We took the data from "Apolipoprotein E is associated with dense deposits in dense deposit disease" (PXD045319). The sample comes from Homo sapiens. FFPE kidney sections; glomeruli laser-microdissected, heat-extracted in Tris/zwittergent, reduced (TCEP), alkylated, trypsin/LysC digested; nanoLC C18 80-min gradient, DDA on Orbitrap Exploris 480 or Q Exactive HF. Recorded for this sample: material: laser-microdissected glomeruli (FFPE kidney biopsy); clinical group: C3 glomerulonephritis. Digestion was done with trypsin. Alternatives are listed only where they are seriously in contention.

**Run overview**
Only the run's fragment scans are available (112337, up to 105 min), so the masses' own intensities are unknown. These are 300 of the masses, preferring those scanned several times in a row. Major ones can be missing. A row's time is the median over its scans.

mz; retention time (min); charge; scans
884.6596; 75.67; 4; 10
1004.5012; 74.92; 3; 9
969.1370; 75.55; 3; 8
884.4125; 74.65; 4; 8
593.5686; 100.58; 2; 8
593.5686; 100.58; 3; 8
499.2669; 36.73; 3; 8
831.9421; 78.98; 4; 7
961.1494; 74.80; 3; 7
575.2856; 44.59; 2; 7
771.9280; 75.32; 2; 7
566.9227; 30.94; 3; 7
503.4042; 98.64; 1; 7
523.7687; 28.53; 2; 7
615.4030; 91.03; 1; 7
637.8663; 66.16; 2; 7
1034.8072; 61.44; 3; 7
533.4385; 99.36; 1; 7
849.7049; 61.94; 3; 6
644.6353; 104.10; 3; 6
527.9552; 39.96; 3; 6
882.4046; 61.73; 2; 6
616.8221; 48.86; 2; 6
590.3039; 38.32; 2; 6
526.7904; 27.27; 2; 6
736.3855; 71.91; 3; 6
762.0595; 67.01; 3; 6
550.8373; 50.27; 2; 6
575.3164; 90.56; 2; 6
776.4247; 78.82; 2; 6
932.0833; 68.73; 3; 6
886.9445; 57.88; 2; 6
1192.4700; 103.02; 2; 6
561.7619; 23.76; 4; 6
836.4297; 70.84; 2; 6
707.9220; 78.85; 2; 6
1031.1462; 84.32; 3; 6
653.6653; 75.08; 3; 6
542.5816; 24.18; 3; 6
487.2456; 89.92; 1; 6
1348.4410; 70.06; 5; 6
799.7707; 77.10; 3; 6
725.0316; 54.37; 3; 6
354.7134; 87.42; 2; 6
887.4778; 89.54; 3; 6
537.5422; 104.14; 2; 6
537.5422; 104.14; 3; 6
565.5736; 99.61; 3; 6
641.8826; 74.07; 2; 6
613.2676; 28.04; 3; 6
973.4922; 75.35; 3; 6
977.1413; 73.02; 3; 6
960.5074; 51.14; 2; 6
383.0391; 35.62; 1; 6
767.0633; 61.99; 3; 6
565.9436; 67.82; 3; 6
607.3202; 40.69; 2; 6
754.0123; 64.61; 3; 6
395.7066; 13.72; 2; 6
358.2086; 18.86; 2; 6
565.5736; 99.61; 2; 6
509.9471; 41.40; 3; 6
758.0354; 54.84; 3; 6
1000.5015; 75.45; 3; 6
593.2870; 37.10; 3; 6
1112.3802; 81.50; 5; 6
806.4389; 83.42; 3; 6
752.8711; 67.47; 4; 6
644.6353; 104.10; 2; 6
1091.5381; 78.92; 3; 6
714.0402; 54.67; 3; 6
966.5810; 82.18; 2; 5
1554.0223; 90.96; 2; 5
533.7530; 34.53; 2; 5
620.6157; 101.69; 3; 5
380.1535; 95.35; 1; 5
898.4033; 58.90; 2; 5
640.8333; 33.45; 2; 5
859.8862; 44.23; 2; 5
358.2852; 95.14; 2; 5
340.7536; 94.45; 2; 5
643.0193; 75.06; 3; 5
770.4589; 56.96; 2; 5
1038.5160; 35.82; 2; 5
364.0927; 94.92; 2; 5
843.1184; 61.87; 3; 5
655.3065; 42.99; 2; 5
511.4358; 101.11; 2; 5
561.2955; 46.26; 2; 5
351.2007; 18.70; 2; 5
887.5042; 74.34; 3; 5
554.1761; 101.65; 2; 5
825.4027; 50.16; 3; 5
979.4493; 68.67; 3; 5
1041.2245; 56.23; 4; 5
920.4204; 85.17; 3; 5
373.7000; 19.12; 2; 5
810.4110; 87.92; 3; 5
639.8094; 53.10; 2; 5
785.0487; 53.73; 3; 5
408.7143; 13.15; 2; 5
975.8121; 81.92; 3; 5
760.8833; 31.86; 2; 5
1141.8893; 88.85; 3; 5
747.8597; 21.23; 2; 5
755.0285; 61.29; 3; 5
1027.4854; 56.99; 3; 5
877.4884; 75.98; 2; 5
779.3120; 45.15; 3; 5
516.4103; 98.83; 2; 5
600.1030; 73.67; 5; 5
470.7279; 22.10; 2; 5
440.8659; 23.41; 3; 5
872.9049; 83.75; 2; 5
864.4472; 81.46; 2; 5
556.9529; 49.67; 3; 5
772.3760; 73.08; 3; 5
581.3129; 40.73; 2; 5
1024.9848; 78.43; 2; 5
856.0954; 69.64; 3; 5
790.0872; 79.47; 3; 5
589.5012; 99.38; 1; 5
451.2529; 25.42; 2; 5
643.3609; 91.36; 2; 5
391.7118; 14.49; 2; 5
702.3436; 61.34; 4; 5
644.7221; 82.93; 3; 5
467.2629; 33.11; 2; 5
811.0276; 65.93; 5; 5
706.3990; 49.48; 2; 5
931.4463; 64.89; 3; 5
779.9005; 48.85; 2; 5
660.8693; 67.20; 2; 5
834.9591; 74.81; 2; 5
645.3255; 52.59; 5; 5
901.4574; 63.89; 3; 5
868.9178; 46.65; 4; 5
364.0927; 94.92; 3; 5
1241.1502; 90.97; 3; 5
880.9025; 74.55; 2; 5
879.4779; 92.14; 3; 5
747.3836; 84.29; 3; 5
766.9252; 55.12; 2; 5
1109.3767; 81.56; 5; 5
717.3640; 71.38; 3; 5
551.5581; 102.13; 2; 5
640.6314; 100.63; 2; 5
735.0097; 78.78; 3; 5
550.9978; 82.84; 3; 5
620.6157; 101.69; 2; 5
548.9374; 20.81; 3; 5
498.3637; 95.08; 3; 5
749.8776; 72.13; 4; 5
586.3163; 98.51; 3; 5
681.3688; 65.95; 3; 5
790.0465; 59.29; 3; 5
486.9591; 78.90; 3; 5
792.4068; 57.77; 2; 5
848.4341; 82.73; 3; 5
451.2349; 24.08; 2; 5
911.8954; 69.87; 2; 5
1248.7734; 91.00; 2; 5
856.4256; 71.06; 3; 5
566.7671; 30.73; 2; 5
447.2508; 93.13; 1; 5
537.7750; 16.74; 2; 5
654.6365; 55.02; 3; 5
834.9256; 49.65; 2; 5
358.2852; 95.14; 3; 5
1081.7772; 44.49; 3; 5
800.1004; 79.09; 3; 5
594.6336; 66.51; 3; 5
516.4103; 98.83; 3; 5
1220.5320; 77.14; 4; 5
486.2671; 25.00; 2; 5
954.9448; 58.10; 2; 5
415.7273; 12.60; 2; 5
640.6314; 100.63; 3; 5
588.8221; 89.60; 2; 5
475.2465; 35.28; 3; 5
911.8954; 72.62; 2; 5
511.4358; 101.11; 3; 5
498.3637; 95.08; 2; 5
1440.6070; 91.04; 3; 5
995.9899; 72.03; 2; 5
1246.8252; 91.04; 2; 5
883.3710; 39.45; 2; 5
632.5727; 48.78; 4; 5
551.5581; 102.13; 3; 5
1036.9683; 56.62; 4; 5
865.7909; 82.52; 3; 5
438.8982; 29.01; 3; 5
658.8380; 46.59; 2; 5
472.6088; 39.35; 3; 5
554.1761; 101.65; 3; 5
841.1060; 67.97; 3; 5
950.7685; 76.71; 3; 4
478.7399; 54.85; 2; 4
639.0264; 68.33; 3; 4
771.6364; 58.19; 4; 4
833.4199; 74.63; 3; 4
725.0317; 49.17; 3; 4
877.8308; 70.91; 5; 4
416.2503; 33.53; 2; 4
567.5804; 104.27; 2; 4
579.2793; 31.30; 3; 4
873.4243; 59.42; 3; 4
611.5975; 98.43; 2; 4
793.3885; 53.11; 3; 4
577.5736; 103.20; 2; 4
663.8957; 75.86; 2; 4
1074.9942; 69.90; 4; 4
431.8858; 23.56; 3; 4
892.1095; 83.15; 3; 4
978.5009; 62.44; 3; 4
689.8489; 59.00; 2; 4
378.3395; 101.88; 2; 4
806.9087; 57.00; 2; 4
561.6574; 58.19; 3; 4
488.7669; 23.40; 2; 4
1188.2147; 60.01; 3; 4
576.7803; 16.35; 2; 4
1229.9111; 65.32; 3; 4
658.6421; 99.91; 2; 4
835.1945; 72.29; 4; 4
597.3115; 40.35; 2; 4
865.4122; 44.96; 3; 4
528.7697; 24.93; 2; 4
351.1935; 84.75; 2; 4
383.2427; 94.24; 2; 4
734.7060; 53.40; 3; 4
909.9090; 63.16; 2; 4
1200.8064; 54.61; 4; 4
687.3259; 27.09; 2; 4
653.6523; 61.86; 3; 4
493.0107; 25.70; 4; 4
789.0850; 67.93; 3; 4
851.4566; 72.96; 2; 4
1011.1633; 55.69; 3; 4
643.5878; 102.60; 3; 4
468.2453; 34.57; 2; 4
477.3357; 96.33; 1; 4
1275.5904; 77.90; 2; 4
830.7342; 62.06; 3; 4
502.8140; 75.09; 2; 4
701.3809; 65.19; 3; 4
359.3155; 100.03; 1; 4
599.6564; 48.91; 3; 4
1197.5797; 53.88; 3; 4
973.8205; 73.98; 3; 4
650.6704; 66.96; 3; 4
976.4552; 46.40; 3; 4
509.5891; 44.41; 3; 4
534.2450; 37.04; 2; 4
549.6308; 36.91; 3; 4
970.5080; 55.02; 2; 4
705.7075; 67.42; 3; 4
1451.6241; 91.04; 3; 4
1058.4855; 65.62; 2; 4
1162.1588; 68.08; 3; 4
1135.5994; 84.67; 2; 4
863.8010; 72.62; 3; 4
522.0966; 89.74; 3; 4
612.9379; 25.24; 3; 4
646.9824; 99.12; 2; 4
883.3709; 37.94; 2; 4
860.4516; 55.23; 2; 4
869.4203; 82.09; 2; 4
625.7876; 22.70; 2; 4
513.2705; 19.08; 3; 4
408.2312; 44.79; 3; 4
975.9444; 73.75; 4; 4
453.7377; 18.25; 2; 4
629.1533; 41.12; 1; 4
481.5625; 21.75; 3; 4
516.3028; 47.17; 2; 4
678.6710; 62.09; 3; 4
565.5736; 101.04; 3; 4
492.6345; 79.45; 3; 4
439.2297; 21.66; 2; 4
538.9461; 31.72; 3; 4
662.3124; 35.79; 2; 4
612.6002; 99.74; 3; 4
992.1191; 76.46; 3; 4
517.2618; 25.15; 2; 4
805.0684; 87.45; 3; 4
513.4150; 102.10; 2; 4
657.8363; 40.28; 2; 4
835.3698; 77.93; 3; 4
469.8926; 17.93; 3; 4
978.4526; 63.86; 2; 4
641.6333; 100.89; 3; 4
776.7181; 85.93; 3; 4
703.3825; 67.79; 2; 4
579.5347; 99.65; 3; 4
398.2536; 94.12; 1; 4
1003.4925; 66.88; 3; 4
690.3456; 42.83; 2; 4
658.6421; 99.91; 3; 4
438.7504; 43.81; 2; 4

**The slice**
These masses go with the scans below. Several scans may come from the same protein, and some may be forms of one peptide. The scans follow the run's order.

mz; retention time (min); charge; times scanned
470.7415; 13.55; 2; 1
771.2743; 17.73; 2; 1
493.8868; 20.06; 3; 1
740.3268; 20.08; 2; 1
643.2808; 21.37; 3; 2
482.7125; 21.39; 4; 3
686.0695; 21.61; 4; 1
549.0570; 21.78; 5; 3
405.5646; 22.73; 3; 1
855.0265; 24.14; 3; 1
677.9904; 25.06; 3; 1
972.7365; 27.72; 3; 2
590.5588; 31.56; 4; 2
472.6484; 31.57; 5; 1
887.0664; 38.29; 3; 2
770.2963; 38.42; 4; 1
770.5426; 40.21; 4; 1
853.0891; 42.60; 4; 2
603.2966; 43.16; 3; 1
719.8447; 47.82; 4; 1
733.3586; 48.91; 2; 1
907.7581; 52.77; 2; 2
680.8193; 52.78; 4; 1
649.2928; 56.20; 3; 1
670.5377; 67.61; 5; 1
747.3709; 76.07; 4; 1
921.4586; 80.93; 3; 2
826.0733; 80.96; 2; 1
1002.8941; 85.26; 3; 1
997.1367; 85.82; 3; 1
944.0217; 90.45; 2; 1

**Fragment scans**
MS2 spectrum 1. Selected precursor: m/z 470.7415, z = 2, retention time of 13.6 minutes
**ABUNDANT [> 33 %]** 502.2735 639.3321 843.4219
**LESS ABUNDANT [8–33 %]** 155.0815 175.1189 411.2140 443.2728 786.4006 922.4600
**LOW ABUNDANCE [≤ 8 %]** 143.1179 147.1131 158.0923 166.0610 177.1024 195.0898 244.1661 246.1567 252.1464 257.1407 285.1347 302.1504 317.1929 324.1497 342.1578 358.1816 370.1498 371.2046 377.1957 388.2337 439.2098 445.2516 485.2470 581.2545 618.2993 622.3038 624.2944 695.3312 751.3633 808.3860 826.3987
Proposed sequence: PGFHGQAAR
Probability: 0.99
Assigned peaks: 639.3321 y6 | 502.2735 y5 | 843.4219 y8 | 155.0815 b2 | 786.4006 y7 | 175.1189 y1 | 411.2140 a4 | 445.2516 y4 | 302.1504 b3 | 285.1347 int(FH) | 439.2098 b4 | 257.1407 int(FH-CO) | 317.1929 y3 | 342.1578 int(GFH) | 826.3987 y8-NH3 | 158.0923 y1-NH3 | 622.3038 y6-NH3 | 485.2470 y5-NH3 | 246.1567 y2 | 195.0898 int(HG) | 695.3312 b7 | 624.2944 b6

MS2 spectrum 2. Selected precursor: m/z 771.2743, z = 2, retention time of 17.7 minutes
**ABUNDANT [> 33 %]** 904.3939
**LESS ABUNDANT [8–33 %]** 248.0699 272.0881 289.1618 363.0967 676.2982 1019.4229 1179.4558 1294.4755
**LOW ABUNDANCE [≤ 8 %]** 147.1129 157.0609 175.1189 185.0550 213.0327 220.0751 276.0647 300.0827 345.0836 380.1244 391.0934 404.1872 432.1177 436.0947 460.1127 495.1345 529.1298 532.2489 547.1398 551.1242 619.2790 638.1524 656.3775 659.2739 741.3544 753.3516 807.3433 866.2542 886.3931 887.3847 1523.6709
Proposed sequence: SC[Carbamidomethyl]DC[Carbamidomethyl]DPMGSQDGGR
Probability: 0.99
Assigned peaks: 904.3939 y9 | 676.2982 y7 | 1294.4755 y12 | 248.0699 b2 | 289.1618 y3 | 363.0967 b3 | 1019.4229 y10 | 1179.4558 y11 | 807.3433 y8 | 619.2790 y6 | 276.0647 int(C[Carbamidomethyl]D) | 638.1524 b5 | 175.1189 y1 | 220.0751 a2 | 391.0934 int(DC[Carbamidomethyl]D) | 404.1872 y4 | 532.2489 y5 | 886.3931 y9-H2O | 551.1242 int(C[Carbamidomethyl]DC[Carbamidomethyl]D) | 345.0836 b3-H2O | 866.2542 b7 | 436.0947 int(C[Carbamidomethyl]DC[Carbamidomethyl]) | 659.2739 y7-NH3

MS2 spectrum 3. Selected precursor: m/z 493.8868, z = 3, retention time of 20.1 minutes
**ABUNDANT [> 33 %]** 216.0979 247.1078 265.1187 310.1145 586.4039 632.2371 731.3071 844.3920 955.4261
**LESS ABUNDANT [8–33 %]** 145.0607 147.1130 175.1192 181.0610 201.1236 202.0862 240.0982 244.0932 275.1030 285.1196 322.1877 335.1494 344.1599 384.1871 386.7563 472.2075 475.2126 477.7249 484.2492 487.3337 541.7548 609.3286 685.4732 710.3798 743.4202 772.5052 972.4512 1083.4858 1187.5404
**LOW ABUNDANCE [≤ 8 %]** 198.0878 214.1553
Proposed sequence: EYSQQIVC[Carbamidomethyl]HC[Carbamidomethyl]R
Probability: 0.99
Assigned peaks: 632.2371 y4 | 731.3071 y5 | 955.4261 y7-NH3 | 844.3920 y6 | 216.0979 int(SQ) | 265.1187 a2 | 1083.4858 y8-NH3 | 972.4512 y7 | 472.2075 y3 | 175.1192 y1 | 1187.5404 y9 | 335.1494 y2 | 275.1030 b2-H2O | 198.0878 int(SQ-H2O)

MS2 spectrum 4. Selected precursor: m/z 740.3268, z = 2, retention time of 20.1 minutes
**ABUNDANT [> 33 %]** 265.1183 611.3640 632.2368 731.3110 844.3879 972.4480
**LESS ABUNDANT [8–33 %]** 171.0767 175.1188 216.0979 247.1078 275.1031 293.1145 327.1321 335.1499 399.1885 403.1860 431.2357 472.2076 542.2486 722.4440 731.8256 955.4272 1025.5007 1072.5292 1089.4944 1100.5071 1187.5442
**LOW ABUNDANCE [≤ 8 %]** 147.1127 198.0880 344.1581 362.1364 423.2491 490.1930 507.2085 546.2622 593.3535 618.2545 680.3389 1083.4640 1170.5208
The same neutral mass as scan 3, at another charge and at about the same time. Shared peaks include that scan's y1, y2, y3, y4, y5, y6, y7 and y9.
Proposed sequence: EYSQQIVC[Carbamidomethyl]HC[Carbamidomethyl]R
Probability: 0.99
Assigned peaks: 731.3110 y5 | 844.3879 y6 | 972.4480 y7 | 632.2368 y4 | 265.1183 a2 | 1187.5442 y9 | 175.1188 y1 | 955.4272 y7-NH3 | 472.2076 y3 | 1100.5071 y8 | 335.1499 y2 | 216.0979 int(SQ) | 293.1145 b2 | 542.2486 y8-NH3++ | 275.1031 b2-H2O | 344.1581 int(SQQ) | 618.2545 b5-H2O | 198.0880 int(SQ-H2O) | 490.1930 b4-H2O | 1083.4640 y8-NH3 | 1170.5208 y9-NH3 | 362.1364 b3-H2O

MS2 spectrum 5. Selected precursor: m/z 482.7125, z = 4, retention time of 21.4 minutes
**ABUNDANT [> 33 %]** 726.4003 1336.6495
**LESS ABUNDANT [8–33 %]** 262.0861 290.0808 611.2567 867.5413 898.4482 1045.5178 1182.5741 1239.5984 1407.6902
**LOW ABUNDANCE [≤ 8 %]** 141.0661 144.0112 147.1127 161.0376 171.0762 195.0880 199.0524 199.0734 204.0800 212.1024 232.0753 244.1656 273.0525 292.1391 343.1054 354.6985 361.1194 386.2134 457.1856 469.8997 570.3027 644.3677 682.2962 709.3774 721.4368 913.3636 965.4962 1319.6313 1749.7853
Proposed sequence: C[Carbamidomethyl]EAC[Carbamidomethyl]APGHFGDPSRPGGR
Probability: 0.99
Assigned peaks: 726.4003 y7 | 1336.6495 y13 | 1045.5178 y10 | 1182.5741 y11 | 611.2567 int(PGHFGD) | 262.0861 a2 | 1239.5984 y12 | 1407.6902 y14 | 898.4482 y9 | 290.0808 b2 | 709.3774 y7-NH3 | 232.0753 int(AC[Carbamidomethyl]) | 386.2134 y4 | 204.0800 int(AC[Carbamidomethyl]-CO) | 361.1194 b3 | 212.1024 int(PGG) | 1319.6313 y13-NH3 | 469.8997 y14+++ | 343.1054 b3-H2O | 292.1391 int(PGH) | 354.6985 y7-H2O++ | 457.1856 int(HFGD) | 195.0880 int(GH) | 1749.7853 y17-H2O

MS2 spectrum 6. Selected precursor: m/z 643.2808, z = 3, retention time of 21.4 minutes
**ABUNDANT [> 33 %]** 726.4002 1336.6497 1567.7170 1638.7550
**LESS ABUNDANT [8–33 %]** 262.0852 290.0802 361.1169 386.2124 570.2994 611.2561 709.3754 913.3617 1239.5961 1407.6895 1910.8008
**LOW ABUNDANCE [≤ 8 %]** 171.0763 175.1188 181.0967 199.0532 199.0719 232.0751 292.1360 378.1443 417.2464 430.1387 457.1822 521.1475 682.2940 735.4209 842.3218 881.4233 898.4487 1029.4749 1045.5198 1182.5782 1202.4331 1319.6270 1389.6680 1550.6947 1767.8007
The same neutral mass as scan 5, in a different charge state and at about the same time. The peaks in common include scan 5's y4, y7, y9, y10, y11, y12, y13 and y14.
Proposed sequence: C[Carbamidomethyl]EAC[Carbamidomethyl]APGHFGDPSRPGGR
Probability: 0.99
Assigned peaks: 1336.6497 y13 | 726.4002 y7 | 1638.7550 y16 | 1567.7170 y15 | 1407.6895 y14 | 290.0802 b2 | 611.2561 int(PGHFGD) | 361.1169 b3 | 262.0852 a2 | 709.3754 y7-NH3 | 386.2124 y4 | 1239.5961 y12 | 1319.6270 y13-NH3 | 175.1188 y1 | 1045.5198 y10 | 1182.5782 y11 | 1767.8007 y17 | 1550.6947 y15-NH3 | 898.4487 y9 | 1389.6680 y14-H2O | 521.1475 b4 | 1202.4331 b11 | 232.0751 int(AC[Carbamidomethyl]) | 457.1822 int(HFGD) | 881.4233 y9-NH3

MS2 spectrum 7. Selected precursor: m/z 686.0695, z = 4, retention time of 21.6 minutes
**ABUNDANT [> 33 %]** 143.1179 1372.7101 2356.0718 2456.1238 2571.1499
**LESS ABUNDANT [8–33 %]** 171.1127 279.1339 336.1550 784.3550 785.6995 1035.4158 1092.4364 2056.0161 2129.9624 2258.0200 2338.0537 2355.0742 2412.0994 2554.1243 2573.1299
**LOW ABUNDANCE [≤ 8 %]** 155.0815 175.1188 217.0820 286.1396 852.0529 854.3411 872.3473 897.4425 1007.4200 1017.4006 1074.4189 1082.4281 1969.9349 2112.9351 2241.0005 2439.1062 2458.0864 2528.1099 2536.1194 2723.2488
Proposed sequence: GIDTPQC[Carbamidomethyl]HRFTGHC[Carbamidomethyl]SC[Carbamidomethyl]RPGVSGVR
Probability: 0.90
Assigned peaks: 2571.1499 y22 | 2456.1238 y21 | 143.1179 a2 | 785.6995 y20+++ | 2355.0742 y20 | 2338.0537 y20-NH3 | 2554.1243 y22-NH3 | 2258.0200 y19 | 2129.9624 y18 | 171.1127 b2 | 2439.1062 y21-NH3 | 286.1396 b3 | 1969.9349 y17 | 2112.9351 y18-NH3 | 175.1188 y1 | 155.0815 int(PG) | 2241.0005 y19-NH3 | 217.0820 int(DT)

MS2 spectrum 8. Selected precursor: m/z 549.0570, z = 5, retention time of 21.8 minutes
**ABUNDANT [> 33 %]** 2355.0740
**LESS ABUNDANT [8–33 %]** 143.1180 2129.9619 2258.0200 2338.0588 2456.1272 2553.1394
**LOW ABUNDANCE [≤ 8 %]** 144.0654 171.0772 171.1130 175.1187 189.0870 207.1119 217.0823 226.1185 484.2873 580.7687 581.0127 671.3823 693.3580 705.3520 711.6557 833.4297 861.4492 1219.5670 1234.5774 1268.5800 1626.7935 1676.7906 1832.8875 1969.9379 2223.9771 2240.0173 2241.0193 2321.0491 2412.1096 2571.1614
Same neutral mass as scan 7, at another charge and at about the same time. The peaks in common include that scan's b2, y1, y17, y18, y19, y20, y21 and y22.
Proposed sequence: GIDTPQC[Carbamidomethyl]HRFTGHC[Carbamidomethyl]SC[Carbamidomethyl]RPGVSGVR
Probability: 0.90
Assigned peaks: 2355.0740 y20 | 143.1180 a2 | 2258.0200 y19 | 2129.9619 y18 | 2553.1394 y22-H2O | 2338.0588 y20-NH3 | 2456.1272 y21 | 189.0870 int(DT-CO) | 1969.9379 y17 | 1234.5774 y11 | 2571.1614 y22 | 171.1130 b2 | 2241.0193 y19-NH3 | 175.1187 y1 | 217.0823 int(DT) | 2240.0173 y19-H2O | 1219.5670 y21-H2O++ | 671.3823 y7 | 226.1185 int(PQ) | 1676.7906 y15 | 1832.8875 y16

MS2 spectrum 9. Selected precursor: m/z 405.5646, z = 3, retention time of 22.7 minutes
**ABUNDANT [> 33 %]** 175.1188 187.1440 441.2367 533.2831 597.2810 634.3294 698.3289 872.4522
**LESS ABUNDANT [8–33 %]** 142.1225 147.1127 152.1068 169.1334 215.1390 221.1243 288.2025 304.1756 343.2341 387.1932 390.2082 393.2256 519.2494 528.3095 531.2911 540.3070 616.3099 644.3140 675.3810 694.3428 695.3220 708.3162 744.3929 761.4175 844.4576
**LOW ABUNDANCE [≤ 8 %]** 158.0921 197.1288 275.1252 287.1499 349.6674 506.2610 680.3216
Proposed sequence: FRHVFGQPVK
Probability: 0.99
Assigned peaks: 872.4522 b7 | 441.2367 b3 | 147.1127 y1 | 844.4576 a7 | 343.2341 y3 | 540.3070 b4 | 675.3810 y6 | 528.3095 y5 | 744.3929 b6 | 221.1243 b3++ | 304.1756 b2 | 287.1499 b2-NH3

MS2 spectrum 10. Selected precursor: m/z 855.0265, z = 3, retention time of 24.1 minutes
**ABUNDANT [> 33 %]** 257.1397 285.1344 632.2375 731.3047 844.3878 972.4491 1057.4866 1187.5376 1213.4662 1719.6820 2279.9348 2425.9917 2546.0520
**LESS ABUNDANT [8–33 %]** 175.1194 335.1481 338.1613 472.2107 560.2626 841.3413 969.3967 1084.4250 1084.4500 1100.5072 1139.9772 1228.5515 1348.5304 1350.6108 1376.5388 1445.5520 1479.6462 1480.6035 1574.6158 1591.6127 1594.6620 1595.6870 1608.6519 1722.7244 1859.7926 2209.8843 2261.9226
Compared with scan 4, the neutral mass is about 1083.42 Da heavier. Shared peaks include that scan's y2, y3, y4, y5, y6, y7, y8 and y9. Shifted by that mass: that scan's b2 to 1376.5388 (b11 here).
Proposed sequence: HFATSC[Carbamidomethyl]HQDEYSQQIVC[Carbamidomethyl]HC[Carbamidomethyl]R
Probability: 0.99
Assigned peaks: 731.3047 y5 | 2425.9917 y19 | 844.3878 y6 | 285.1344 b2 | 632.2375 y4 | 257.1397 a2 | 1213.4662 b10 | 1187.5376 y9 | 972.4491 y7 | 1719.6820 b14 | 1376.5388 b11 | 1350.6108 y10 | 2261.9226 y18-NH3 | 1084.4250 b9 | 1100.5072 y8 | 472.2107 y3 | 1479.6462 y11 | 1445.5520 b12-H2O | 1139.9772 y18++ | 335.1481 y2 | 1591.6127 b13 | 1859.7926 y14 | 969.3967 b8 | 1594.6620 y12 | 338.1613 b3-H2O | 841.3413 b7 | 175.1194 y1 | 1722.7244 y13 | 1348.5304 a11 | 1574.6158 b13-NH3

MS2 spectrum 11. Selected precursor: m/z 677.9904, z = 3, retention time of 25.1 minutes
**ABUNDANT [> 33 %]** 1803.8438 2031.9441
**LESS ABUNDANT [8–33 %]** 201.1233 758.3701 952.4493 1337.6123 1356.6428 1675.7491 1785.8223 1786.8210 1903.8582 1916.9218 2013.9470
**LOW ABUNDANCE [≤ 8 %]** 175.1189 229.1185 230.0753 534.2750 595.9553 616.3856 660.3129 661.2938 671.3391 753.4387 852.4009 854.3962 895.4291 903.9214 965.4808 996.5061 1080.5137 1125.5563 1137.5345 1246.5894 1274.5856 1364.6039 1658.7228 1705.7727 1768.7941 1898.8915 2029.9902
Proposed sequence: DLPWRPAEDGHSHAC[Carbamidomethyl]RK
Probability: 0.99
Assigned peaks: 2031.9441 prec | 1803.8438 y15 | 201.1233 a2 | 1916.9218 y16 | 952.4493 y8 | 1786.8210 y15-NH3 | 758.3701 y6 | 1785.8223 y15-H2O | 1080.5137 b9 | 671.3391 y5 | 534.2750 y4 | 965.4808 b8 | 1137.5345 b10 | 895.4291 y7 | 1364.6039 y12 | 229.1185 b2 | 1246.5894 a11 | 1274.5856 b11

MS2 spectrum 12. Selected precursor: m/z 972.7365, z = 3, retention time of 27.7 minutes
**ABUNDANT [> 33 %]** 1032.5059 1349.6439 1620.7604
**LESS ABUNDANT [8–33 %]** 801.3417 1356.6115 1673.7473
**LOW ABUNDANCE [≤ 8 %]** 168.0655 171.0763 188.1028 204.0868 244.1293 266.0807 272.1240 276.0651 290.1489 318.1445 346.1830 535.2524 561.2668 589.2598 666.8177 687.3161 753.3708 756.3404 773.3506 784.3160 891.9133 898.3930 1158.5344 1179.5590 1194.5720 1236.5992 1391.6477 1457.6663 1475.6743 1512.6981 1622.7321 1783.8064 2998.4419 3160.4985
Proposed sequence: QRQC[Carbamidomethyl]NNPPPQN[Deamidated]GGSPC[Carbamidomethyl]SGPASETLDC[Carbamidomethyl]S
Probability: 0.40
Assigned peaks: 801.3417 b6 | 784.3160 b6-NH3 | 898.3930 b7 | 266.0807 y2 | 773.3506 a6

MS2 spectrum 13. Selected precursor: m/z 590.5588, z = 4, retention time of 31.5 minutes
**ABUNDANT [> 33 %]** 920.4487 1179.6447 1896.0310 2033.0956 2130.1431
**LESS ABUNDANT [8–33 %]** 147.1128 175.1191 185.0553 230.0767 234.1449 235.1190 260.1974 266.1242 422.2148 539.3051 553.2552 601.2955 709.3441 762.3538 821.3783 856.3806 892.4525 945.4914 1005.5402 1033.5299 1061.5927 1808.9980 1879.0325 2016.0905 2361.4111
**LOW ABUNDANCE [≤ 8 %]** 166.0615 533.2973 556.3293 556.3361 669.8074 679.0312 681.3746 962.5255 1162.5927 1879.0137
Proposed sequence: DNPHSHRIQNVVTSFAPQRR
Probability: 0.90
Assigned peaks: 1896.0310 y16 | 2033.0956 y17 | 2130.1431 y18 | 175.1191 y1 | 1808.9980 y15 | 945.4914 y8-NH3 | 539.3051 y4-NH3 | 230.0767 b2 | 1061.5927 y9 | 962.5255 y8 | 556.3293 y4 | 1879.0137 y16-NH3
Probably co-isolated: RLSEDYGVLK (2+), giving 147.1128 y1 | 260.1974 y2 | 601.2955 b5 | 821.3783 b7 | 920.4487 b8 | 1033.5299 b9

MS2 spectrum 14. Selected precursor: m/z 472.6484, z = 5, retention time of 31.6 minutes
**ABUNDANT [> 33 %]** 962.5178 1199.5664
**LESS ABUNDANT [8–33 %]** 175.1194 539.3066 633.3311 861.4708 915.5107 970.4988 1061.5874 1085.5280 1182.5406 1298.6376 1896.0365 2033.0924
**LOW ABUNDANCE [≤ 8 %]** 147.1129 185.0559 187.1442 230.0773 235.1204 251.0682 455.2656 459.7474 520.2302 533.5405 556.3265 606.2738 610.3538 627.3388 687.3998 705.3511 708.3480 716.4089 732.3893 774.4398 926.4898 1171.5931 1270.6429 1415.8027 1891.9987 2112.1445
Same neutral mass as scan 13, in a different charge state and at about the same time. Recurring here: that scan's b2, y1, y8, y9, y16 and y17.
Proposed sequence: DNPHSHRIQNVVTSFAPQRR
Probability: 0.99
Assigned peaks: 962.5178 y8 | 1199.5664 b10 | 1061.5874 y9 | 1298.6376 b11 | 861.4708 y7 | 1896.0365 y16 | 2033.0924 y17 | 1085.5280 b9 | 175.1194 y1 | 539.3066 y4-NH3 | 1182.5406 b10-NH3 | 1270.6429 a11 | 774.4398 y6 | 235.1204 int(PH) | 2112.1445 y18-H2O | 230.0773 b2 | 455.2656 int(IQNV)

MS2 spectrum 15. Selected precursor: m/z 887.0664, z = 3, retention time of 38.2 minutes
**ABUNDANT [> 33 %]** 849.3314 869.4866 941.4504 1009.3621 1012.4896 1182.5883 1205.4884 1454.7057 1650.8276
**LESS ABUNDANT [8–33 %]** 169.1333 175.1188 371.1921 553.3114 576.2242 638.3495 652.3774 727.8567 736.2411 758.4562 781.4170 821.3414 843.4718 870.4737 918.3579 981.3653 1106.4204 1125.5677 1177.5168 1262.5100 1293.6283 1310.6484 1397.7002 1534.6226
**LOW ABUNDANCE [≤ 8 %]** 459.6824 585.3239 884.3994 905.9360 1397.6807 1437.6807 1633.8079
Proposed sequence: GSRC[Carbamidomethyl]DC[Carbamidomethyl]IC[Carbamidomethyl]PVGSQGLAC[Carbamidomethyl]EVSYRK
Probability: 0.99
Assigned peaks: 1009.3621 b8 | 1454.7057 y13 | 1182.5883 y10 | 1012.4896 y8 | 941.4504 y7 | 849.3314 b7 | 1650.8276 y15 | 1205.4884 b10 | 821.3414 a7 | 1310.6484 y11 | 1534.6226 b14 | 781.4170 y6 | 553.3114 y4 | 1125.5677 y9 | 1262.5100 b11 | 736.2411 b6 | 652.3774 y5 | 576.2242 b5 | 981.3653 a8 | 727.8567 y13++ | 1293.6283 y11-NH3 | 1106.4204 b9 | 1437.6807 y13-NH3 | 1633.8079 y15-NH3 | 1397.6807 y12 | 905.9360 y16++

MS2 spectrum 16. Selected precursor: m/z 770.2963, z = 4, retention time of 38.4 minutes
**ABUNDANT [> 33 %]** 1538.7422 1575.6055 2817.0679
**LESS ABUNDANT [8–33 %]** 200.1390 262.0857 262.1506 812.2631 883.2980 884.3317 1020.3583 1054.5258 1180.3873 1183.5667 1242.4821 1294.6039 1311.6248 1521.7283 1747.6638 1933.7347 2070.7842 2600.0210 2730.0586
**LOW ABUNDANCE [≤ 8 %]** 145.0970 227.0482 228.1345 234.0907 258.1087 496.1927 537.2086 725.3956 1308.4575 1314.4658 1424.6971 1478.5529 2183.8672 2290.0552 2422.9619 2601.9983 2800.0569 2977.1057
Proposed sequence: TC[Carbamidomethyl]SEC[Carbamidomethyl]QELHWGDPGLQC[Carbamidomethyl]HAC[Carbamidomethyl]DC[Carbamidomethyl]DSR
Probability: 0.99
Assigned peaks: 1575.6055 y13 | 262.1506 y2 | 1933.7347 y16 | 262.0857 b2 | 2070.7842 y17 | 1020.3583 y8 | 883.2980 y7 | 1747.6638 y15 | 1180.3873 y9 | 812.2631 y6 | 2730.0586 y22 | 234.0907 a2 | 1314.4658 b10-NH3 | 496.1927 int(HWGD) | 537.2086 y4 | 258.1087 int(QE) | 1308.4575 y10 | 2800.0569 y23-NH3 | 2977.1057 y24 | 2422.9619 y20-H2O | 1478.5529 y12 | 2183.8672 y18

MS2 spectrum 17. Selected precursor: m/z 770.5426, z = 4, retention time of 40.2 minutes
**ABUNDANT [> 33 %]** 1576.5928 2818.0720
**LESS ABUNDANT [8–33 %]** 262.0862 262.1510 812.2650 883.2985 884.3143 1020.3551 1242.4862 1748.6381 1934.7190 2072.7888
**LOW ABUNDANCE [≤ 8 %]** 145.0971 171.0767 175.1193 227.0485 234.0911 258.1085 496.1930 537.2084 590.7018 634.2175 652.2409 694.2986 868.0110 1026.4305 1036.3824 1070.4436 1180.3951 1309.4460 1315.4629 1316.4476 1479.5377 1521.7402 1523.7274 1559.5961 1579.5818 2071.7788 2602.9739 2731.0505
Relative to scan 16, this peptide measures about 0.99 Da heavier. Recurring here: that scan's b2, y2, y4, y6, y7, y8 and y9. Moved by the same mass: scan 16's y10 to 1309.4460, y12 to 1479.5377, y13 to 1576.5928, y15 to 1748.6381, y16 to 1934.7190.
Proposed sequence: TC[Carbamidomethyl]SEC[Carbamidomethyl]QELHWGDPGLQ[Deamidated]C[Carbamidomethyl]HAC[Carbamidomethyl]DC[Carbamidomethyl]DSR
Probability: 0.98
Assigned peaks: 1576.5928 y13 | 2818.0720 y23 | 262.1510 y2 | 1934.7190 y16 | 262.0862 b2 | 883.2985 y7 | 812.2650 y6 | 1748.6381 y15 | 1020.3551 y8 | 2731.0505 y22 | 234.0911 a2 | 1036.3824 y17++ | 1180.3951 y9 | 537.2084 y4 | 496.1930 int(HWGD) | 258.1085 int(QE) | 590.7018 y9++ | 1479.5377 y12 | 2071.7788 y17 | 175.1193 y1 | 868.0110 y21+++ | 1309.4460 y10 | 634.2175 y5-H2O | 652.2409 y5 | 694.2986 int(PGLQ[Deamidated]C[Carbamidomethyl]H)

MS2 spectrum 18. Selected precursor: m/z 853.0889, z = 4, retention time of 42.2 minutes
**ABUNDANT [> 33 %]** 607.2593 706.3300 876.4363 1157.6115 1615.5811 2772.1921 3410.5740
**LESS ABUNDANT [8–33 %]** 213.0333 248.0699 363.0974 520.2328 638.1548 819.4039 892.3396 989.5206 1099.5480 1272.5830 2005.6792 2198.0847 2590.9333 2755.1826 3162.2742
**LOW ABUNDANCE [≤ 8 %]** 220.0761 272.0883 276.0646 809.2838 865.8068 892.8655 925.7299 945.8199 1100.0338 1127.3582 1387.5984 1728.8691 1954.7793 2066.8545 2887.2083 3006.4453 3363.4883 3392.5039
Compared with scan 2, the neutral mass is about 1867.79 Da heavier. Recurring here: that scan's b2, b3 and b5. Moved by the same mass: that scan's y9 to 2772.1921 (y26 here), y10 to 2887.2083 (y27 here), y12 to 3162.2742 (y29 here).
Proposed sequence: SC[Carbamidomethyl]DC[Carbamidomethyl]DPMGSQDGGRC[Carbamidomethyl]DSHDDPALGLVSGQC[Carbamidomethyl]R
Probability: 0.90
Assigned peaks: 2772.1921 y26 | 607.2593 y5 | 876.4363 y8 | 1157.6115 y11 | 706.3300 y6 | 2590.9333 b24 | 3162.2742 y29 | 248.0699 b2 | 989.5206 y9 | 520.2328 y4 | 363.0974 b3 | 2755.1826 y26-NH3 | 638.1548 b5 | 2887.2083 y27 | 220.0761 a2 | 276.0646 int(C[Carbamidomethyl]D)

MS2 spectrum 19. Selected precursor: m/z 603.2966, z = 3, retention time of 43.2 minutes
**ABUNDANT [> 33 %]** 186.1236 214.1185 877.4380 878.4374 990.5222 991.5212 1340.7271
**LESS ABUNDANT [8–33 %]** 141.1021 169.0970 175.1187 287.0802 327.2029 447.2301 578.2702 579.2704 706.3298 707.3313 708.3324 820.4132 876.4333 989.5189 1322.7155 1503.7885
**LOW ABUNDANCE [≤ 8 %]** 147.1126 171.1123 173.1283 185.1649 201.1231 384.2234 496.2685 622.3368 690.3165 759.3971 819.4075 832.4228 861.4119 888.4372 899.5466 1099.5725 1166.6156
Proposed sequence: GSC[Carbamidomethyl]YPATGDLLVGRADR
Probability: 0.90
Assigned peaks: 1340.7271 y13 | 1503.7885 y14 | 175.1187 y1 | 287.0802 b3-H2O | 1322.7155 y13-H2O | 899.5466 y8 | 832.4228 y15++ | 622.3368 y12++
Probably co-isolated: NVIGLQMGTNR (2+), giving 214.1185 b2 | 327.2029 b3 | 384.2234 b4 | 447.2301 y4 | 578.2702 y5 | 706.3298 y6 | 819.4075 y7 | 876.4333 y8 | 989.5189 y9

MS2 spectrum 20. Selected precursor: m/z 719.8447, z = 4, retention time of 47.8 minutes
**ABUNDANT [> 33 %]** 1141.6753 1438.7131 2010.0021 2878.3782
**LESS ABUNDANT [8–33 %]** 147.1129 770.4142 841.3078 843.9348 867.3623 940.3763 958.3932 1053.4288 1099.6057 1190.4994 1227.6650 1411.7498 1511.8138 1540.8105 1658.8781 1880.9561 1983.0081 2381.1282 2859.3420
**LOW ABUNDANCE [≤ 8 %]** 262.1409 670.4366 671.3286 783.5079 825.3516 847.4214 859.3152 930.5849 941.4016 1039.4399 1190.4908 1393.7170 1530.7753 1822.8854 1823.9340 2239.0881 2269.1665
Proposed sequence: RYRYAYLLQPSQFHGEPC[Carbamidomethyl]NFSDK
Probability: 0.99
Assigned peaks: 2010.0021 b16 | 1227.6650 b9 | 867.3623 y7 | 843.9348 b13++ | 1053.4288 y9 | 1880.9561 b15 | 770.4142 b12++ | 2381.1282 b19 | 1411.7498 b11 | 147.1129 y1 | 1099.6057 b8 | 1190.4908 y10 | 1823.9340 b14 | 262.1409 y2 | 825.3516 y14++

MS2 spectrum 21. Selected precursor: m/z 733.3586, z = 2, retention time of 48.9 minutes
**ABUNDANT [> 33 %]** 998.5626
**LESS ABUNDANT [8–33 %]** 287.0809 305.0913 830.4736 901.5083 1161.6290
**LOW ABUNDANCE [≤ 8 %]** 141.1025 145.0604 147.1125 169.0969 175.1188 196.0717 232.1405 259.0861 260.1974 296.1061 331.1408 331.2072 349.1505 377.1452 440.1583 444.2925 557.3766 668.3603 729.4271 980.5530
Compared with scan 19, the neutral mass is about 342.17 Da lighter. Recurring here: scan 19's y1. Moved by the same mass: scan 19's y8 to 557.3766 (y5 here), y13 to 998.5626 (y10 here), y14 to 1161.6290 (y11 here).
Proposed sequence: GSC[Carbamidomethyl]YPATGDLLVGR
Probability: 0.99
Assigned peaks: 998.5626 y10 | 287.0809 b3-H2O | 1161.6290 y11 | 305.0913 b3 | 830.4736 y8 | 901.5083 y9 | 557.3766 y5 | 729.4271 y7 | 980.5530 y10-H2O | 232.1405 y2 | 444.2925 y4 | 175.1188 y1 | 169.0969 int(PA) | 141.1025 int(PA-CO) | 331.2072 y3 | 145.0604 b2

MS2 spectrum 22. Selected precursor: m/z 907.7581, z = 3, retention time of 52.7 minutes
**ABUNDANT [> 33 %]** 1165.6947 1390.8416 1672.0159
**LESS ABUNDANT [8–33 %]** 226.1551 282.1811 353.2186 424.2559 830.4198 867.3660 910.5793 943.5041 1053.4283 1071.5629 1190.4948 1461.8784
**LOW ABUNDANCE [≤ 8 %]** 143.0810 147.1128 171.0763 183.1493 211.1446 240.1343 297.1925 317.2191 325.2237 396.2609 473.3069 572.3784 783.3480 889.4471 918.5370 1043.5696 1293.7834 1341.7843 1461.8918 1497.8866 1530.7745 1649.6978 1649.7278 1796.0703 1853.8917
Proposed sequence: YRYAYLLQPSQFHGEPC[Carbamidomethyl]NFSDK selected as M+1
Probability: 0.90
Assigned peaks: 1071.5629 b8 | 867.3660 y7 | 830.4198 b6 | 1190.4948 y10 | 943.5041 b7 | 1053.4283 y9 | 1649.6978 y14 | 147.1128 y1 | 1853.8917 b15 | 1530.7745 b12 | 1043.5696 a8

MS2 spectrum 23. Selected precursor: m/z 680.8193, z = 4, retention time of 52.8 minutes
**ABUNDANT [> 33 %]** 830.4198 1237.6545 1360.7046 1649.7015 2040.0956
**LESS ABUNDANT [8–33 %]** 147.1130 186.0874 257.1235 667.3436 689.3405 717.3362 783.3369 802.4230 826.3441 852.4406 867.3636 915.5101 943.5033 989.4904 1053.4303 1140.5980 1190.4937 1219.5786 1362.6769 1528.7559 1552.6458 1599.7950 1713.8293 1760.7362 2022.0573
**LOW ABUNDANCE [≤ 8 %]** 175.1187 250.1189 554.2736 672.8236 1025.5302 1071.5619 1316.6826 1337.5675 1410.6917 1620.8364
Compared with scan 20, this peptide measures about 156.10 Da lighter. The peaks in common include that scan's y1, y7, y9 and y10. Moved by the same mass: scan 20's b8 to 943.5033 (b7 here), b9 to 1071.5619 (b8 here).
Proposed sequence: YRYAYLLQPSQFHGEPC[Carbamidomethyl]NFSDK
Probability: 0.99
Assigned peaks: 830.4198 b6 | 1649.7015 y14 | 717.3362 b5 | 802.4230 a6 | 943.5033 b7 | 867.3636 y7 | 1760.7362 y15-NH3 | 1053.4303 y9 | 1190.4937 y10 | 915.5101 a7 | 689.3405 a5 | 1552.6458 y13 | 147.1130 y1 | 1071.5619 b8 | 1337.5675 y11 | 554.2736 b4
Probably co-isolated: VDINAPDVEVHGPDWHLK (3+), giving 852.4406 y7 | 989.4904 y8 | 1316.6826 y11 | 1528.7559 y13 | 1599.7950 y14 | 1713.8293 y15

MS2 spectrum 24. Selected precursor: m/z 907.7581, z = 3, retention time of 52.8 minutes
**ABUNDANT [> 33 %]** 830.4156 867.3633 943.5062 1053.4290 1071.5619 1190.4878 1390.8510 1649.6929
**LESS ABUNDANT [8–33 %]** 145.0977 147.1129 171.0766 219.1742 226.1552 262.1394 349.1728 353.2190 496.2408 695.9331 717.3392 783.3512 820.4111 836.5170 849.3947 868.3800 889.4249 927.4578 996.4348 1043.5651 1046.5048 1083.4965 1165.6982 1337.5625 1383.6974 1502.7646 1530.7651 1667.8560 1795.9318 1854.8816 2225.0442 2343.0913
Proposed sequence: YRYAYLLQPSQFHGEPC[Carbamidomethyl]NFSDK selected as M+1
Probability: 0.99
Assigned peaks: 1071.5619 b8 | 1053.4290 y9 | 943.5062 b7 | 1190.4878 y10 | 830.4156 b6 | 1649.6929 y14 | 867.3633 y7 | 1530.7651 b12 | 927.4578 b15++ | 147.1129 y1 | 717.3392 b5 | 2225.0442 b18 | 1667.8560 b13 | 349.1728 y3 | 1043.5651 a8 | 1383.6974 b11 | 262.1394 y2 | 496.2408 y4 | 1337.5625 y11

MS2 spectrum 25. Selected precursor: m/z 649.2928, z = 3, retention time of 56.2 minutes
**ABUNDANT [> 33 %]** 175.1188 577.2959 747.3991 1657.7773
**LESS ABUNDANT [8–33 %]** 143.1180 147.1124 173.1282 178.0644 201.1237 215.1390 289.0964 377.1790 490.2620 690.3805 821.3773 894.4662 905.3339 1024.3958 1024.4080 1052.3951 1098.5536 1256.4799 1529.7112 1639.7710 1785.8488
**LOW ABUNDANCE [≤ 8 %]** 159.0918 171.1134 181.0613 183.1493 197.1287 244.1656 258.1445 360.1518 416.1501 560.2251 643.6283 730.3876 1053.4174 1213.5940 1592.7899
Proposed sequence: C[Carbamidomethyl]QQC[Carbamidomethyl]RDGFFGLSISDR
Probability: 0.99
Assigned peaks: 747.3991 y7 | 577.2959 y5 | 1657.7773 y14 | 175.1188 y1 | 894.4662 y8 | 490.2620 y4 | 1098.5536 y10 | 1529.7112 y13 | 905.3339 b7 | 690.3805 y6 | 1024.4080 a8 | 289.0964 b2 | 377.1790 y3 | 143.1180 int(GL-CO) | 1639.7710 y14-H2O | 1052.3951 b8 | 1785.8488 y15 | 201.1237 int(LS) | 173.1282 int(LS-CO) | 1256.4799 b10 | 360.1518 y3-NH3 | 1213.5940 y11 | 416.1501 b6-NH3++ | 730.3876 y7-NH3 | 171.1134 int(GL) | 560.2251 int(QC[Carbamidomethyl]RD) | 643.6283 prec-NH3+++ | 258.1445 int(GLS)

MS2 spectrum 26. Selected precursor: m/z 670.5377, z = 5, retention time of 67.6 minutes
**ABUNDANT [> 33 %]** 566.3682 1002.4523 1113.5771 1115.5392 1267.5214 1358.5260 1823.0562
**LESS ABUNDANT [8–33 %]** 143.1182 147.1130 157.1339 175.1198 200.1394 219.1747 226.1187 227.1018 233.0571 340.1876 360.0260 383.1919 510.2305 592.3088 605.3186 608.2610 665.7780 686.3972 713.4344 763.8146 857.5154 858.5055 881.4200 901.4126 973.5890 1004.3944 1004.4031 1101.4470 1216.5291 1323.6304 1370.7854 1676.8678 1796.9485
Proposed sequence: not identified

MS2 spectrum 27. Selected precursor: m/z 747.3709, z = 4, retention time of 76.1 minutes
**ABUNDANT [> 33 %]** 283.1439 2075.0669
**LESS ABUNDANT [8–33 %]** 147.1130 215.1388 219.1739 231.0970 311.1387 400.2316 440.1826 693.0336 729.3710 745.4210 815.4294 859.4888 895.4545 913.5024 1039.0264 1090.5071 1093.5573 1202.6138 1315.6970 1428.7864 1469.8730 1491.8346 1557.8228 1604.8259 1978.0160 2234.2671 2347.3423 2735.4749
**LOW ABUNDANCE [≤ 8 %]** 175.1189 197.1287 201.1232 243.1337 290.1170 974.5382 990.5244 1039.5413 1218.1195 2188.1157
Proposed sequence: YFEITEEPPYIHFLNTFTSKEPQR
Probability: 0.90
Assigned peaks: 2075.0669 y17 | 283.1439 a2 | 1978.0160 y16 | 311.1387 b2 | 1093.5573 y9 | 1604.8259 y13 | 215.1388 int(IT) | 231.0970 int(TE) | 400.2316 y3 | 440.1826 b3 | 243.1337 int(EI) | 175.1189 y1 | 197.1287 int(IT-H2O)

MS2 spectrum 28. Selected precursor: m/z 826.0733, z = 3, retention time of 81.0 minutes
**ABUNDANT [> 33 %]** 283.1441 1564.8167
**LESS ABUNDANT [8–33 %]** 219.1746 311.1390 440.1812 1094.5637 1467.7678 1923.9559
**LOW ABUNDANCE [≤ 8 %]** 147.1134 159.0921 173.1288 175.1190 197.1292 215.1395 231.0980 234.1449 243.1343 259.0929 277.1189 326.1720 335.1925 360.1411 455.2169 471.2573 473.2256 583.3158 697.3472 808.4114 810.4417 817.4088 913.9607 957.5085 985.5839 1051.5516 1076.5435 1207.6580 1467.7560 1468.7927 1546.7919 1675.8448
Against scan 27, the neutral mass is about 510.26 Da lighter. Recurring here: that scan's b2 and b3. Moved by the same mass: that scan's y13 to 1094.5637 (y9 here), y16 to 1467.7678 (y12 here), y17 to 1564.8167 (y13 here).
Proposed sequence: YFEITEEPPYIHFLNTFTSK
Probability: 0.99
Assigned peaks: 1564.8167 y13 | 283.1441 a2 | 440.1812 b3 | 311.1390 b2 | 1094.5637 y9 | 1923.9559 y16 | 1467.7678 y12 | 1675.8448 y14-H2O | 231.0980 int(TE) | 277.1189 int(FE) | 215.1395 int(IT) | 957.5085 y8 | 147.1134 y1 | 234.1449 y2 | 335.1925 y3 | 1546.7919 y13-H2O | 197.1292 int(IT-H2O) | 360.1411 int(TEE) | 810.4417 y7 | 697.3472 y6 | 471.2573 int(PPYI) | 1207.6580 y10 | 259.0929 int(EE) | 243.1343 int(EI) | 159.0921 y3-H2O++ | 1076.5435 y9-H2O | 583.3158 y5 | 473.2256 int(EITE)

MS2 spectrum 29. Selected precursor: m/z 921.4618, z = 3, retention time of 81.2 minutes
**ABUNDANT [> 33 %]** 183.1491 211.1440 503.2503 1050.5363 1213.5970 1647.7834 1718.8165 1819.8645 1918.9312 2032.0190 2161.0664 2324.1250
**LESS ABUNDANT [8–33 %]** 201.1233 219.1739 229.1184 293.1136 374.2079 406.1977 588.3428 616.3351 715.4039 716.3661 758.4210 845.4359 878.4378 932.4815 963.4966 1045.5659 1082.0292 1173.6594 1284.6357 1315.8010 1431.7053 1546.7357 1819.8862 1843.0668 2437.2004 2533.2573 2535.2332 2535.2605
Proposed sequence: VEPLYELVTATDFAYSSTVRQNMK
Probability: 0.99
Assigned peaks: 1819.8645 y16 | 1918.9312 y17 | 2324.1250 y20 | 183.1491 int(PL-CO) | 1647.7834 y14 | 2032.0190 y18 | 1718.8165 y15 | 1050.5363 y9 | 1213.5970 y10 | 211.1440 int(PL) | 503.2503 int(EPLY) | 2161.0664 y19 | 201.1233 a2 | 1431.7053 y12 | 1284.6357 y11 | 616.3351 int(PLYEL) | 229.1184 b2 | 406.1977 int(LYE) | 374.2079 int(PLY) | 963.4966 y8 | 293.1136 int(YE) | 1546.7357 y13 | 2437.2004 y21 | 715.4039 int(PLYELV)

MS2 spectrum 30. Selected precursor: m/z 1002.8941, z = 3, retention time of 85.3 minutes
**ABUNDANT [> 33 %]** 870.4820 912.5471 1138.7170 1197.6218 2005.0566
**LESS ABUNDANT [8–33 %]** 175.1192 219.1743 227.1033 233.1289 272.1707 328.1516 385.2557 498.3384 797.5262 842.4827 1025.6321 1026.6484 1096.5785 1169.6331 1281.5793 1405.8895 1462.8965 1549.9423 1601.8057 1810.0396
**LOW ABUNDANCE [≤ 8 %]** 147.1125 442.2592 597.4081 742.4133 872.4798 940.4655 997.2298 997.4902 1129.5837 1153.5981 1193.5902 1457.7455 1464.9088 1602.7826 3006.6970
Proposed sequence: LVRTGGSAQPETPYSGPGLLIDSLVLLPR
Probability: 0.99
Assigned peaks: 870.4820 b9 | 1138.7170 y10 | 1197.6218 b12 | 912.5471 y8 | 1025.6321 y9 | 1810.0396 y17 | 1462.8965 y14 | 797.5262 y7 | 1405.8895 y13 | 272.1707 y2 | 1549.9423 y15 | 842.4827 a9 | 1096.5785 b11 | 328.1516 int(PET) | 227.1033 int(PE) | 1601.8057 b16 | 385.2557 y3 | 498.3384 y4 | 175.1192 y1 | 1169.6331 a12 | 1457.7455 b14 | 997.2298 prec-NH3+++ | 742.4133 b8 | 597.4081 y5

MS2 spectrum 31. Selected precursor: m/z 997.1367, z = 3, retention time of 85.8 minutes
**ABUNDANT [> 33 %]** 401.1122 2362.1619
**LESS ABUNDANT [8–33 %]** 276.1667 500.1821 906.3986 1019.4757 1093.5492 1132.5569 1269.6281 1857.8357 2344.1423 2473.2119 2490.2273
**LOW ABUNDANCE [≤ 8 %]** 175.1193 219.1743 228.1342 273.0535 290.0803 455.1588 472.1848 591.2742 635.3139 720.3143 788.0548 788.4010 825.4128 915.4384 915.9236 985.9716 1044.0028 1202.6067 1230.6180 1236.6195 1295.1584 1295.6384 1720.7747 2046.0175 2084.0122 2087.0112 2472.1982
Proposed sequence: C[Pyro-carbamidomethyl]EQVQPGYFRPFLDHLIWEAEDTR
Probability: 0.75
Assigned peaks: 2362.1619 y19 | 401.1122 b3 | 276.1667 y2 | 906.3986 y7 | 2490.2273 y20 | 1019.4757 y8 | 500.1821 b4 | 2473.2119 y20-NH3 | 1132.5569 y9 | 2344.1423 y19-H2O | 1857.8357 b15 | 1269.6281 y10 | 273.0535 b2 | 1720.7747 b14 | 472.1848 a4 | 720.3143 y6 | 591.2742 y5 | 175.1193 y1 | 985.9716 b16++ | 2084.0122 b17 | 1295.1584 y21++ | 2472.1982 y20-H2O | 635.3139 y10++ | 228.1342 int(QV) | 1236.6195 y20-H2O++

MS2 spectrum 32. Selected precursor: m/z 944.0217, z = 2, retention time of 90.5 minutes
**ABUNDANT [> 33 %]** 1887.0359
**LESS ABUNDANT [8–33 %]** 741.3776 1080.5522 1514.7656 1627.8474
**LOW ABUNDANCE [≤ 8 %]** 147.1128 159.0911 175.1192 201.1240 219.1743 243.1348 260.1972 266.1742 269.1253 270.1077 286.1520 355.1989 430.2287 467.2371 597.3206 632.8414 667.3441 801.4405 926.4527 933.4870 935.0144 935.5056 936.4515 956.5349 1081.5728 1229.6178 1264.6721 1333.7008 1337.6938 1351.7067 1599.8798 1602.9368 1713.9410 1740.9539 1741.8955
Proposed sequence: ERPPNPIEFLASYLLK
Probability: 0.99
Assigned peaks: 1887.0359 prec | 1514.7656 b13 | 1080.5522 b9 | 1627.8474 b14 | 147.1128 y1 | 597.3206 b10++ | 632.8414 b11++ | 1333.7008 b12-H2O | 1264.6721 b11 | 260.1972 y2 | 933.4870 b8 | 667.3441 b12-H2O++ | 1351.7067 b12 | 935.5056 prec-NH3++ | 467.2371 b8++ | 935.0144 prec-H2O++ | 801.4405 y14++ | 286.1520 b2 | 269.1253 b2-NH3 | 1740.9539 b15

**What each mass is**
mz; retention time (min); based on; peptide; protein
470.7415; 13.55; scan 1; PGFHGQAAR; LAMB2
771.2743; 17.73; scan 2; SC[Carbamidomethyl]DC[Carbamidomethyl]DPMGSQDGGR; LAMB2
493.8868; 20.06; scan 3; EYSQQIVC[Carbamidomethyl]HC[Carbamidomethyl]R; LAMB2
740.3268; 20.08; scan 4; EYSQQIVC[Carbamidomethyl]HC[Carbamidomethyl]R; LAMB2
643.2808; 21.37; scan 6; C[Carbamidomethyl]EAC[Carbamidomethyl]APGHFGDPSRPGGR; LAMB2
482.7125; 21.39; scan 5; C[Carbamidomethyl]EAC[Carbamidomethyl]APGHFGDPSRPGGR; LAMB2
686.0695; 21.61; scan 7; GIDTPQC[Carbamidomethyl]HRFTGHC[Carbamidomethyl]SC[Carbamidomethyl]RPGVSGVR; LAMB2
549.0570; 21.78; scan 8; GIDTPQC[Carbamidomethyl]HRFTGHC[Carbamidomethyl]SC[Carbamidomethyl]RPGVSGVR; LAMB2
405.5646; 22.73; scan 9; FRHVFGQPVK; CORO1B
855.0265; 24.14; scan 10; HFATSC[Carbamidomethyl]HQDEYSQQIVC[Carbamidomethyl]HC[Carbamidomethyl]R; LAMB2
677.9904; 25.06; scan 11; DLPWRPAEDGHSHAC[Carbamidomethyl]RK; LAMB2
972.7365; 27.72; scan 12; QRQC[Carbamidomethyl]NNPPPQN[Deamidated]GGSPC[Carbamidomethyl]SGPASETLDC[Carbamidomethyl]S (only a guess); C8B, if the peptide is right
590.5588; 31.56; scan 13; DNPHSHRIQNVVTSFAPQRR; LAMB2
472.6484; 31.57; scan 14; DNPHSHRIQNVVTSFAPQRR; LAMB2
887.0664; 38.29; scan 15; GSRC[Carbamidomethyl]DC[Carbamidomethyl]IC[Carbamidomethyl]PVGSQGLAC[Carbamidomethyl]EVSYRK; C8B
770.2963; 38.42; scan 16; TC[Carbamidomethyl]SEC[Carbamidomethyl]QELHWGDPGLQC[Carbamidomethyl]HAC[Carbamidomethyl]DC[Carbamidomethyl]DSR; LAMB2
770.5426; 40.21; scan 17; TC[Carbamidomethyl]SEC[Carbamidomethyl]QELHWGDPGLQ[Deamidated]C[Carbamidomethyl]HAC[Carbamidomethyl]DC[Carbamidomethyl]DSR; LAMB2
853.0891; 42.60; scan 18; SC[Carbamidomethyl]DC[Carbamidomethyl]DPMGSQDGGRC[Carbamidomethyl]DSHDDPALGLVSGQC[Carbamidomethyl]R; LAMB2
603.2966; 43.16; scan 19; GSC[Carbamidomethyl]YPATGDLLVGRADR; LAMB2
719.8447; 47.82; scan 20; RYRYAYLLQPSQFHGEPC[Carbamidomethyl]NFSDK; C8B
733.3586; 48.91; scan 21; GSC[Carbamidomethyl]YPATGDLLVGR; LAMB2
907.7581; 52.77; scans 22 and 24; YRYAYLLQPSQFHGEPC[Carbamidomethyl]NFSDK selected as M+1; C8B
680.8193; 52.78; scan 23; YRYAYLLQPSQFHGEPC[Carbamidomethyl]NFSDK; C8B
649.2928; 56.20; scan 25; C[Carbamidomethyl]QQC[Carbamidomethyl]RDGFFGLSISDR; LAMB2
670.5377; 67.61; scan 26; unassigned; -
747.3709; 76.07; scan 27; YFEITEEPPYIHFLNTFTSKEPQR; CORO1B
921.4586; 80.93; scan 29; VEPLYELVTATDFAYSSTVRQNMK; C8B
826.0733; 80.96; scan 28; YFEITEEPPYIHFLNTFTSK; CORO1B
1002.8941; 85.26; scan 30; LVRTGGSAQPETPYSGPGLLIDSLVLLPR; LAMB2
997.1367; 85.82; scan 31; C[Pyro-carbamidomethyl]EQVQPGYFRPFLDHLIWEAEDTR (uncertain); LAMB2, if the peptide is right
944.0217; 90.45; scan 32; ERPPNPIEFLASYLLK; DPY30

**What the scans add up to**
- Scans 1, 2, 3, 4, 5, 6, 7, 8, 10, 11, 13, 14, 16, 17, 18, 19, 21, 25 and 30: 14 peptides of Laminin subunit beta-2 (LAMB2, P55268). These scans cover residues 45-61, 101-120, 330-346, 409-439, 449-464, 695-723, 938-957, 965-982, 1024-1032 and 1124-1172 of its 1798 residues. Scan 31 may belong here too.
- Scans 9, 27 and 28: 3 peptides of Coronin-1B (CORO1B, Q9BR76). These scans cover residues 12-21 and 294-317 of its 489 residues.
- Scans 15, 20, 22, 23, 24 and 29: 4 peptides of Complement component C8 beta chain (C8B, P07358). These scans cover residues 83-105, 467-490 and 518-540 of its 591 residues. Scan 12 may belong here too.